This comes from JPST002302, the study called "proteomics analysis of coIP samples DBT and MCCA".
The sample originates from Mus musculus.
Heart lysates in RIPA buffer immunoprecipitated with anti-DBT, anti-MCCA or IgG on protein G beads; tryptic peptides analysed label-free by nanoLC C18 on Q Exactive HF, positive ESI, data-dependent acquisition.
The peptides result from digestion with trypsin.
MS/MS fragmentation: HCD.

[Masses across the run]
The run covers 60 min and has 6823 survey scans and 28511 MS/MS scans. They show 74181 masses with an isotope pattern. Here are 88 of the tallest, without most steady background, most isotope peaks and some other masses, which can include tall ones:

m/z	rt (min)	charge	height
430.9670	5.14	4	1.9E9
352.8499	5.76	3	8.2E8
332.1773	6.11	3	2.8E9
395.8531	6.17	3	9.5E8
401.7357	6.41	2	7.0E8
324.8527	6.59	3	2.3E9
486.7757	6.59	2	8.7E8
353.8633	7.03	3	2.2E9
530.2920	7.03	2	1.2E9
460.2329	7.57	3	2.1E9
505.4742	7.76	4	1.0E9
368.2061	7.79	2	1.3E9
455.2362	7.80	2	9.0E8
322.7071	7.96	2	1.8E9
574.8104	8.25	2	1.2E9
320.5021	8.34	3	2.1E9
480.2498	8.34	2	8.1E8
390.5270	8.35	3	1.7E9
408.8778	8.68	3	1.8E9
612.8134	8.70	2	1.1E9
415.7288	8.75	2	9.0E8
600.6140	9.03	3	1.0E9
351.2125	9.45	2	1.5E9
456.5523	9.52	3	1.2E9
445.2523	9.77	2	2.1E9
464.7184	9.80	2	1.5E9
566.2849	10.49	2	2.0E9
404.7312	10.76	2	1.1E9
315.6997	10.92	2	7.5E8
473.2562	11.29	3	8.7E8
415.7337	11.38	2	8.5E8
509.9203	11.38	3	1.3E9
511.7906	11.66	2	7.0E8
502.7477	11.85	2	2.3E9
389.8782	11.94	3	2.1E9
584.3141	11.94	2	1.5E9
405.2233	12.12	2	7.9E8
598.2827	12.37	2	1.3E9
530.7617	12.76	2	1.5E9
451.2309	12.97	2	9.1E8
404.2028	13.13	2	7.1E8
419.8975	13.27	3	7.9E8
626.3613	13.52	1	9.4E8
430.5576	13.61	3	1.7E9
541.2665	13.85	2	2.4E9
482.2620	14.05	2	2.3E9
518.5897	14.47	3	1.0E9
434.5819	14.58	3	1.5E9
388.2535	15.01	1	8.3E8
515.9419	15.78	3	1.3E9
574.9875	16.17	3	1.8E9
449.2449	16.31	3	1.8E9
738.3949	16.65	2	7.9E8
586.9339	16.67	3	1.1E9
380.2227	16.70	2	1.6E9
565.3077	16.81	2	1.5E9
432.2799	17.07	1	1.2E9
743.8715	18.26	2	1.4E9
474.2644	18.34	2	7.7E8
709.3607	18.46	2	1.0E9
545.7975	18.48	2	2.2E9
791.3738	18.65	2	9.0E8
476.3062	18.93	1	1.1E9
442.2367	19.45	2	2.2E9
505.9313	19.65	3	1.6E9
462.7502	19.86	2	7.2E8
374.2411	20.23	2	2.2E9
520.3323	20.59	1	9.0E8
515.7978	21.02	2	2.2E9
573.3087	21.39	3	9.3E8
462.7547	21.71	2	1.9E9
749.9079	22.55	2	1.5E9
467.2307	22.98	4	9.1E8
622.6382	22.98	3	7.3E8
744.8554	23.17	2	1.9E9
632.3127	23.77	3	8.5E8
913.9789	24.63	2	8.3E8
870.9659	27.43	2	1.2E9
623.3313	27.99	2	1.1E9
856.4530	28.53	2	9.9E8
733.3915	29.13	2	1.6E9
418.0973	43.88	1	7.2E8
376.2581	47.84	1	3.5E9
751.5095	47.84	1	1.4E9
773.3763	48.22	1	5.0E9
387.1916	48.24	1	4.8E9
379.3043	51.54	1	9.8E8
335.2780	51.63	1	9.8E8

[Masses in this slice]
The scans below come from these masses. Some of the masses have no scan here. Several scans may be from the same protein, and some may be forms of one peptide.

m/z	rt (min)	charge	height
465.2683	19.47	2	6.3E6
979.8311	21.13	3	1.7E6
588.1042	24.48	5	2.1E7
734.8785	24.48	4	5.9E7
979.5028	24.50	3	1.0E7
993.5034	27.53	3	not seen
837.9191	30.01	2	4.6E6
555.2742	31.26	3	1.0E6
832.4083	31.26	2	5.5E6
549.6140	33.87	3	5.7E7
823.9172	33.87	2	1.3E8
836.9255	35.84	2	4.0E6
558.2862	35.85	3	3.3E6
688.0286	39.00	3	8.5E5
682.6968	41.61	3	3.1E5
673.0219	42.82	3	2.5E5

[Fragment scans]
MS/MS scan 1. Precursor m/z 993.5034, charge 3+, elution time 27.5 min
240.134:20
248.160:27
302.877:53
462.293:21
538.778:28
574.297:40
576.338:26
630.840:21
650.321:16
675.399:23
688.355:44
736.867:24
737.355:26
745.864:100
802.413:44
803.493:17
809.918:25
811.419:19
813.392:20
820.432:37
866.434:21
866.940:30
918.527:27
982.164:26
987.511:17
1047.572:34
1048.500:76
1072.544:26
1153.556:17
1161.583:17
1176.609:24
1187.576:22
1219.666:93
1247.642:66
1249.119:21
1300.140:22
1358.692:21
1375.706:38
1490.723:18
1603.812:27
Marked peaks: 248.160 -> y2 +TK | 462.293 -> y4 +TL | 576.338 -> y5 +N | 675.399 -> y6 +V | 803.493 -> y7 +K | 918.527 -> y8 +D | 1047.572 -> y9 +E | 1176.609 -> y10 +E | 1247.642 -> y11 +A | 820.432 -> b7 | 538.778 -> b9++ +QQ | 574.297 -> b10++ +A | 630.840 -> b11++ +L | 1375.706 -> b12 +D | 688.355 -> b12++ | 1490.723 -> b13 +D | 745.864 -> b13++ | 1603.812 -> b14 +L | 802.413 -> b14++ | 866.434 -> b15++ +Q | 1358.692 -> b12-NH3 | 736.867 -> b13-H2O++ | 737.355 -> b13-NH3++ | 987.511 -> p-H2O+++ | 866.940 -> b15++ 13C
Candidates, best first:
1) (+42.01)-KALQEAHQQALDDLQAEEDKVNTLTK, probability 0.85
Protein: Myosin-6 (Myh6, Q02566) (or a close relative)

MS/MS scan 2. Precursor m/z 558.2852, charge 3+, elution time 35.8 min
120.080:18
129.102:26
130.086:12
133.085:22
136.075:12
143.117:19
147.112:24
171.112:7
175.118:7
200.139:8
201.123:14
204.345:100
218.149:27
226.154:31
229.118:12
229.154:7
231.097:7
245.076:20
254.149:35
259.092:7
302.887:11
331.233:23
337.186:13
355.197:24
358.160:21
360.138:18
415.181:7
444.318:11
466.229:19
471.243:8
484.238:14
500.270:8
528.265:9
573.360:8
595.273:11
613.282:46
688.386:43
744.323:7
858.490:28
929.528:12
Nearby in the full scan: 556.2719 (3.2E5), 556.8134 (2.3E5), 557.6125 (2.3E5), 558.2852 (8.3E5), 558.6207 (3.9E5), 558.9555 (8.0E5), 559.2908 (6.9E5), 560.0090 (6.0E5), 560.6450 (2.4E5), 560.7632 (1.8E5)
Marked peaks: 147.112 -> y1 +K | 218.149 -> y2 +A | 331.233 -> y3 +I | 444.318 -> y4 +I | 573.360 -> y5 +E | 688.386 -> y6 +D | 858.490 -> y8 +GL | 929.528 -> y9 +A | 254.149 -> b2 +(+26.02)-NL | 355.197 -> b3 +T | 484.238 -> b4 +E | 613.282 -> b5 +E | 744.323 -> b6 +M | 129.102 -> y1-H2O | 130.086 -> y1-NH3 | 200.139 -> y2-H2O | 201.123 -> y2-NH3 | 337.186 -> b3-H2O | 466.229 -> b4-H2O | 595.273 -> b5-H2O | 226.154 -> a2 | 143.117 -> GL-CO internal | 171.112 -> GL internal | 229.118 -> LD internal | 231.097 -> TE internal | 245.076 -> DE internal | 259.092 -> EE internal | 358.160 -> LDE internal | 360.138 -> TEE internal | 415.181 -> GLDE internal | 471.243 -> LDEI internal
Candidates, best first:
1) (+26.02)-NLTEEMAGLDEIIAK, probability 0.90
Protein: Myosin-6 (Myh6, Q02566)

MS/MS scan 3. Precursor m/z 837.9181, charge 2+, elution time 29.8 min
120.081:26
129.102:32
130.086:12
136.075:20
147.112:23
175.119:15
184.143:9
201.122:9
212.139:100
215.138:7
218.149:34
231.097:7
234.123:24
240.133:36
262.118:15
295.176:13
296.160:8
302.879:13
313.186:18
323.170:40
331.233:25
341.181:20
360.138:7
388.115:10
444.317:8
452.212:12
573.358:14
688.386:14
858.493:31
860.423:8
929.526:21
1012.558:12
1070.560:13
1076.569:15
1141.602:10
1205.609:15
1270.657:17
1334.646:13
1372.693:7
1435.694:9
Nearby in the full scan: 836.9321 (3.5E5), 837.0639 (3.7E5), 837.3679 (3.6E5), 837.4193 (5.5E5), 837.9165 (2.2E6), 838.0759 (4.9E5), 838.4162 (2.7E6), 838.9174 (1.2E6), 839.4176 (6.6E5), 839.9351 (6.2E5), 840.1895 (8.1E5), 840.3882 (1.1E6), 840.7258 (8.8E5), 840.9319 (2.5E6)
Compared with scan 2, the neutral mass is about 1.99 Da heavier. Shared peaks include scan 2's y1, y2, y3, y4, y5, y6, y8 and y9.
Marked peaks: 147.112 -> y1 +K | 218.149 -> y2 +A | 331.233 -> y3 +I | 444.317 -> y4 +I | 573.358 -> y5 +E | 688.386 -> y6 +D | 858.493 -> y8 +GL | 929.526 -> y9 +A | 129.102 -> y1-H2O | 130.086 -> y1-NH3 | 201.122 -> y2-NH3 | 360.138 -> TEE internal
Candidates, best first:
1) (+27.99)-NLTEEMAGLDEIIAK, probability 0.85
2) NLT(+27.99)EEMAGLDEIIAK, probability 0.05
The peaks do not settle the modification site.
Protein: Myosin-6 (Myh6, Q02566)

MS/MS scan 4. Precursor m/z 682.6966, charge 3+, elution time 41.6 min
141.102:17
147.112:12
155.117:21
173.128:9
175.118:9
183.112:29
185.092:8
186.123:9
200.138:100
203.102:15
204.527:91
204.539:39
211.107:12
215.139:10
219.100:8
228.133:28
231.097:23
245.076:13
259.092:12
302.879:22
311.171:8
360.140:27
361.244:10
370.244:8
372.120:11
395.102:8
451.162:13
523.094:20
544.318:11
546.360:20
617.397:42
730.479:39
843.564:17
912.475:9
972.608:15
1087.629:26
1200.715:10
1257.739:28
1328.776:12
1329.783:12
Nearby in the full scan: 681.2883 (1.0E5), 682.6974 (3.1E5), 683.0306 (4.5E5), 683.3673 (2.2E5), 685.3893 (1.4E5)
Marked peaks: 147.112 -> y1 +K | 361.244 -> y3 +LT | 546.360 -> y4 +K(+57.02) | 617.397 -> y5 +A | 730.479 -> y6 +I | 843.564 -> y7 +I | 972.608 -> y8 +E | 1087.629 -> y9 +D | 544.318 -> y9++ | 1200.715 -> y10 +L | 1257.739 -> y11 +G | 1328.776 -> y12 +A | 228.133 -> b2 +NL | 211.107 -> b2-NH3 | 311.171 -> b3-H2O | 200.138 -> a2 | 203.102 -> TE-CO internal | 215.139 -> LT internal | 231.097 -> TE internal | 245.076 -> DE internal | 259.092 -> EE internal | 360.140 -> TEE internal | 370.244 -> IAK(+57.02) internal | 1329.783 -> y12 13C
Candidates, best first:
1) NLTEEMAGLDEIIAK(+57.02)LTK, probability 0.90
Protein: Myosin-6 (Myh6, Q02566)

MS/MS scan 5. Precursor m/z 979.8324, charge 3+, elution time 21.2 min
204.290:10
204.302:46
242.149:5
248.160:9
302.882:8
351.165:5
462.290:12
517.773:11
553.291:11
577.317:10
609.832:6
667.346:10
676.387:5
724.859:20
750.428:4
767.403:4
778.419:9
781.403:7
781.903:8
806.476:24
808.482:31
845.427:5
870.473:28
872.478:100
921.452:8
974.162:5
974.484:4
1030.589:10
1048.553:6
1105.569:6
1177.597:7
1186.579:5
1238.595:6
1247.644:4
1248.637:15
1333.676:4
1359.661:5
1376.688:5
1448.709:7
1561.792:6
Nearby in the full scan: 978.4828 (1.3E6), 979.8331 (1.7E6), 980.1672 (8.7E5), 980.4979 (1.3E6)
Marked peaks: 248.160 -> y2 +TK | 462.290 -> y4 +TL | 577.317 -> y5 +N(+0.98) | 676.387 -> y6 +V | 1048.553 -> y9 +EDK | 1177.597 -> y10 +E | 1248.637 -> y11 +A | 1376.688 -> y12 +Q | 778.419 -> b7 | 517.773 -> b9++ +QQ | 1105.569 -> b10 +A | 553.291 -> b10++ | 609.832 -> b11++ +L | 1333.676 -> b12 +D | 667.346 -> b12++ | 1448.709 -> b13 +D | 724.859 -> b13++ | 1561.792 -> b14 +L | 781.403 -> b14++ | 845.427 -> b15++ +Q | 1238.595 -> b22++ | 1359.661 -> y12-NH3 | 750.428 -> a7 | 974.162 -> p-NH3+++ | 781.903 -> b14++ 13C
Candidates, best first:
1) KALQEAHQQALDDLQAEEDKVN(+0.98)TLTK, probability 0.99
Protein: Myosin-6 (Myh6, Q02566) (or a close relative)

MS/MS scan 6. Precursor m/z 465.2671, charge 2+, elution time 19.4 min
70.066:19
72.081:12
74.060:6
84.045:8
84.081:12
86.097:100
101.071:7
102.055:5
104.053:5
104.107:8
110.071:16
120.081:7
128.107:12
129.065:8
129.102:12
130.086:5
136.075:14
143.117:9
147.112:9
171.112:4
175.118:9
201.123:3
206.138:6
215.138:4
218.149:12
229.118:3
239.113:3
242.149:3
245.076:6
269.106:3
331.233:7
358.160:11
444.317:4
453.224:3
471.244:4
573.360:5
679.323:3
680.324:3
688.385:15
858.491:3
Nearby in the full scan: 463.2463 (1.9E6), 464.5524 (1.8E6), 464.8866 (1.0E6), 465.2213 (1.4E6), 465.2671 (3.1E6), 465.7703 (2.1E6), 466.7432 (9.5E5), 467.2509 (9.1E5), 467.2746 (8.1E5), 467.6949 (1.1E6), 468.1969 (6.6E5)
Relative to scan 2, the neutral mass is about 743.31 Da lighter. Recurring here: scan 2's y1, y2, y3, y4, y5, y6 and y8.
Marked peaks: 147.112 -> y1 +K | 218.149 -> y2 +A | 331.233 -> y3 +I | 444.317 -> y4 +I | 573.360 -> y5 +E | 688.385 -> y6 +D | 858.491 -> y8 +GL | 129.065 -> b2 +AG | 242.149 -> b3 +L | 129.102 -> y1-H2O | 130.086 -> y1-NH3 | 201.123 -> y2-NH3 | 101.071 -> a2 | 143.117 -> GL-CO internal | 171.112 -> GL internal | 229.118 -> LD internal | 245.076 -> DE internal | 358.160 -> LDE internal | 471.244 -> LDEI internal | 84.045 -> Imm-E-H2O | 84.081 -> Imm-K-NH3 | 86.097 -> Imm-L/I | 102.055 -> Imm-E
Candidates, best first:
1) AGLDEIIAK, probability 0.99
Protein: Myosin-6 (Myh6, Q02566)

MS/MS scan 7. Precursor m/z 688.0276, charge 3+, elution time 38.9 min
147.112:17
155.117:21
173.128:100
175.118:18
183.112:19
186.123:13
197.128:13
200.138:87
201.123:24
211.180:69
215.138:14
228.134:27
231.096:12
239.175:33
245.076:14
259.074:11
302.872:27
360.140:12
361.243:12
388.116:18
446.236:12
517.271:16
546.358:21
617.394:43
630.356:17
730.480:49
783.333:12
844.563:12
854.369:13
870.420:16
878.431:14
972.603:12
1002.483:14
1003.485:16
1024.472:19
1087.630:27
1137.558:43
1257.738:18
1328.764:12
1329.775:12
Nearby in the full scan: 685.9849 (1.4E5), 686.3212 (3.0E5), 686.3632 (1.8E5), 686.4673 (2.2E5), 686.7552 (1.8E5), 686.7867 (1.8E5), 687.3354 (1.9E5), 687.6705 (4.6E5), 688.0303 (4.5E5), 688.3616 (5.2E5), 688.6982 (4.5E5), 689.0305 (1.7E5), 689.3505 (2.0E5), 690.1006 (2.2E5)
Relative to scan 4, the neutral mass is about 15.99 Da heavier. Recurring here: scan 4's y3, y4, y5, y6, y8, y9, y11 and y12.
Marked peaks: 147.112 -> y1 +K | 361.243 -> y3 +LT | 546.358 -> y4 +K(+57.02) | 617.394 -> y5 +A | 730.480 -> y6 +I | 972.603 -> y8 +EI | 1087.630 -> y9 +D | 1257.738 -> y11 +GL | 1328.764 -> y12 +A | 228.134 -> b2 +NL | 200.138 -> a2 | 360.140 -> TEE internal | 1329.775 -> y12 13C
Candidates, best first:
1) NLTEEM(+15.99)AGLDEIIAK(+57.02)LTK, probability 0.90
Protein: Myosin-6 (Myh6, Q02566)

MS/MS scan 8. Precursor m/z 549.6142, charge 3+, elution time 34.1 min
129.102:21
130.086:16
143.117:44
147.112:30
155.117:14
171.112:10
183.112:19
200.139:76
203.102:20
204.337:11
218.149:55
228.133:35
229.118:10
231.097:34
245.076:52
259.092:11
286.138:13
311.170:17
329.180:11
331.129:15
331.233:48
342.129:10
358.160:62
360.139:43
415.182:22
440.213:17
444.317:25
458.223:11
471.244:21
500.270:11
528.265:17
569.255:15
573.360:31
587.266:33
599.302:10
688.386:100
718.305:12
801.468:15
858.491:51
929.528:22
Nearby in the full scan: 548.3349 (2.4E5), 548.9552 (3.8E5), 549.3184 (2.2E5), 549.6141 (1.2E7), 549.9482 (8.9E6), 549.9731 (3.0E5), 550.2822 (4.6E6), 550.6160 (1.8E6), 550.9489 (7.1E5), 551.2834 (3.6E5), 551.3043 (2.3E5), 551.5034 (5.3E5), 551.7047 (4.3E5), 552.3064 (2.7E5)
Against scan 2, this peptide measures about 26.01 Da lighter. Shared peaks include scan 2's y1, y2, y3, y4, y5, y6, y8 and y9. Shifted by that mass: scan 2's b2 to 228.133, b3 to 329.180, b4 to 458.223, b5 to 587.266, b6 to 718.305.
Marked peaks: 147.112 -> y1 +K | 218.149 -> y2 +A | 331.233 -> y3 +I | 444.317 -> y4 +I | 573.360 -> y5 +E | 688.386 -> y6 +D | 801.468 -> y7 +L | 858.491 -> y8 +G | 929.528 -> y9 +A | 228.133 -> b2 +NL | 329.180 -> b3 +T | 458.223 -> b4 +E | 587.266 -> b5 +E | 718.305 -> b6 +M | 129.102 -> y1-H2O | 130.086 -> y1-NH3 | 311.170 -> b3-H2O | 440.213 -> b4-H2O | 569.255 -> b5-H2O | 200.139 -> a2 | 143.117 -> GL-CO internal | 171.112 -> GL internal | 203.102 -> TE-CO internal | 229.118 -> LD internal | 231.097 -> TE internal | 245.076 -> DE internal | 259.092 -> EE internal | 286.138 -> GLD internal | 342.129 -> TEE-H2O internal | 358.160 -> LDE internal | 360.139 -> TEE internal | 415.182 -> GLDE internal | 471.244 -> LDEI internal
Candidates, best first:
1) NLTEEMAGLDEIIAK, probability 0.99
Protein: Myosin-6 (Myh6, Q02566)

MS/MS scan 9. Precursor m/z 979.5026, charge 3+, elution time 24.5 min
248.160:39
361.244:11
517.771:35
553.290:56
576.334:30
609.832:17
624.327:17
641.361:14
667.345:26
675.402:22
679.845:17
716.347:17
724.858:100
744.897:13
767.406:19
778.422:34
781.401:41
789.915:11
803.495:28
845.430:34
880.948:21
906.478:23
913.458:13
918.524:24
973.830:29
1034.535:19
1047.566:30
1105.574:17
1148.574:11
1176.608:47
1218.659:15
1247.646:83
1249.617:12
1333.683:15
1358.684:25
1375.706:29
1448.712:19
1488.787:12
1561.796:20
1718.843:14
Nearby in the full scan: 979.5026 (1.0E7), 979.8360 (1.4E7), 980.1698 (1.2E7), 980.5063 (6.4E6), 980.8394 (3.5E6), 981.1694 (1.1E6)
Compared with scan 5, the neutral mass is about 0.99 Da lighter. Shared peaks include that scan's b12, b12++, b13, b13++, b14, b14++, b15++ and y2. Shifted by that mass: that scan's y5 to 576.334, y6 to 675.402, y9 to 1047.566, y10 to 1176.608, y11 to 1247.646.
Marked peaks: 248.160 -> y2 +TK | 361.244 -> y3 +L | 576.334 -> y5 +NT | 675.402 -> y6 +V | 803.495 -> y7 +K | 918.524 -> y8 +D | 1047.566 -> y9 +E | 1176.608 -> y10 +E | 1247.646 -> y11 +A | 624.327 -> y11++ | 1375.706 -> y12 +Q | 1488.787 -> y13 +L | 744.897 -> y13++ | 1718.843 -> y15 +DD | 1148.574 -> y20++ | 641.361 -> b6 | 778.422 -> b7 +H | 906.478 -> b8 +Q | 1034.535 -> b9 +Q | 517.771 -> b9++ | 1105.574 -> b10 +A | 553.290 -> b10++ | 1218.659 -> b11 +L | 609.832 -> b11++ | 1333.683 -> b12 +D | 667.345 -> b12++ | 1448.712 -> b13 +D | 724.858 -> b13++ | 1561.796 -> b14 +L | 781.401 -> b14++ | 845.430 -> b15++ +Q | 880.948 -> b16++ +A | 1358.684 -> y12-NH3 | 679.845 -> y12-NH3++ | 716.347 -> b13-NH3++ | 973.830 -> p-NH3+++
Candidates, best first:
1) KALQEAHQQALDDLQAEEDKVNTLTK, probability 0.99
Protein: Myosin-6 (Myh6, Q02566) (or a close relative)

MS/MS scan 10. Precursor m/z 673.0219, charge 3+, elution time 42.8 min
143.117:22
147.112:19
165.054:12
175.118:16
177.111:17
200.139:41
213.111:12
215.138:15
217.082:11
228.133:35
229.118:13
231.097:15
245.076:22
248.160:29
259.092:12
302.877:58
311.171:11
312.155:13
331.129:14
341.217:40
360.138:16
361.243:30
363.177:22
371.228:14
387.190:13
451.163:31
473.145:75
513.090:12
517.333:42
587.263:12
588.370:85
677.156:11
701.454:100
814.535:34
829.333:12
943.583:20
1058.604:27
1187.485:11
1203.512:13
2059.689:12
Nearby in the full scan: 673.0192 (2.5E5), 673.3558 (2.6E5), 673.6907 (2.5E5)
Compared with scan 4, the neutral mass is about 29.02 Da lighter. Shared peaks include that scan's b2, y1 and y3. Moved by the same mass: scan 4's y4 to 517.333, y5 to 588.370, y6 to 701.454, y7 to 814.535, y8 to 943.583.
Marked peaks: 147.112 -> y1 +K | 248.160 -> y2 +T | 361.243 -> y3 +L | 517.333 -> y4 +K(+27.99) | 588.370 -> y5 +A | 701.454 -> y6 +I | 814.535 -> y7 +I | 943.583 -> y8 +E | 1058.604 -> y9 +D | 228.133 -> b2 +NL | 587.263 -> b5 +TEE | 1203.512 -> b11 | 311.171 -> b3-H2O | 312.155 -> b3-NH3 | 829.333 -> b8-NH3 | 200.139 -> a2 | 215.138 -> LT internal | 217.082 -> DE-CO internal | 229.118 -> LD internal | 231.097 -> TE internal | 245.076 -> DE internal | 259.092 -> EE internal | 341.217 -> IAK(+27.99) internal | 360.138 -> TEE internal | 371.228 -> K(+27.99)LT internal
Candidates, best first:
1) NLTEEMAGLDEIIAK(+27.99)LTK, probability 0.90
Protein: Myosin-6 (Myh6, Q02566)

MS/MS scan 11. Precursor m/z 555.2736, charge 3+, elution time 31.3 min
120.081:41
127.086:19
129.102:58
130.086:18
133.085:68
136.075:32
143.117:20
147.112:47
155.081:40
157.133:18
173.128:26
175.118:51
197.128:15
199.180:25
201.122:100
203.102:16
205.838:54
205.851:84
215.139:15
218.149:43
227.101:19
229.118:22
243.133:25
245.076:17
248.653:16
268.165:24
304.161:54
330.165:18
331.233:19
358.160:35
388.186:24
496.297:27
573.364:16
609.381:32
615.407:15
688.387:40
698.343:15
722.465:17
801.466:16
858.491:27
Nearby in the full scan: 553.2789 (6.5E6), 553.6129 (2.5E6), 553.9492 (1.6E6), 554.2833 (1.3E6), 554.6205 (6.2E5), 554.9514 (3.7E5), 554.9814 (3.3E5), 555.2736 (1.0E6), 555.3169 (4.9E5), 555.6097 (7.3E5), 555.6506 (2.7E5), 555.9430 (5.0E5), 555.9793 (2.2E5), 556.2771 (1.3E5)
Compared with scan 8, this peptide measures about 16.98 Da heavier. The peaks in common include scan 8's y1, y2, y3, y5, y6, y7 and y8.
Marked peaks: 147.112 -> y1 +K | 218.149 -> y2 +A | 331.233 -> y3 +I | 573.364 -> y5 +EI | 688.387 -> y6 +D | 801.466 -> y7 +L | 858.491 -> y8 +G | 229.118 -> b2 +N(+0.98)L | 330.165 -> b3 +T | 129.102 -> y1-H2O | 130.086 -> y1-NH3 | 201.122 -> a2 | 358.160 -> LDE internal
Candidates, best first:
1) N(+0.98)LTEEM(+15.99)AGLDEIIAK, probability 0.95
Protein: Myosin-6 (Myh6, Q02566)

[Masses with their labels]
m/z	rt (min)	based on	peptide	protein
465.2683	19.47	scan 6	AGLDEIIAK	Myh6
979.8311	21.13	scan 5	KALQEAHQQALDDLQAEEDKVN(+0.98)TLTK	Myh6 (or a close relative)
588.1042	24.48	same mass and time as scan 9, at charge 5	KALQEAHQQALDDLQAEEDKVNTLTK	Myh6 (or a close relative)
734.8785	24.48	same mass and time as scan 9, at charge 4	KALQEAHQQALDDLQAEEDKVNTLTK	Myh6 (or a close relative)
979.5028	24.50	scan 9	KALQEAHQQALDDLQAEEDKVNTLTK	Myh6 (or a close relative)
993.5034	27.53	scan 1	(+42.01)-KALQEAHQQALDDLQAEEDKVNTLTK	Myh6 (or a close relative)
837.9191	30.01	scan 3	(+27.99)-NLTEEMAGLDEIIAK (site uncertain)	Myh6
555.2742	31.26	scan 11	N(+0.98)LTEEM(+15.99)AGLDEIIAK	Myh6
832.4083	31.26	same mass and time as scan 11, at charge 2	N(+0.98)LTEEM(+15.99)AGLDEIIAK	Myh6
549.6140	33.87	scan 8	NLTEEMAGLDEIIAK	Myh6
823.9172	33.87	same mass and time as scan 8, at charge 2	NLTEEMAGLDEIIAK	Myh6
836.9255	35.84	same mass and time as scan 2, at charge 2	(+26.02)-NLTEEMAGLDEIIAK	Myh6
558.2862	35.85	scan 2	(+26.02)-NLTEEMAGLDEIIAK	Myh6
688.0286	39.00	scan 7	NLTEEM(+15.99)AGLDEIIAK(+57.02)LTK	Myh6
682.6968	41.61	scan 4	NLTEEMAGLDEIIAK(+57.02)LTK	Myh6
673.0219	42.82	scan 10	NLTEEMAGLDEIIAK(+27.99)LTK	Myh6

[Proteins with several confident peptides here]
- Scans 1, 2, 3, 4, 5, 6, 7, 8, 9, 10 and 11: 4 peptides of Myosin-6 (Myh6, Q02566). These scans cover residues 979-996 and 999-1024 of its 1938 residues. 1 of the peptides could also come from a close relative.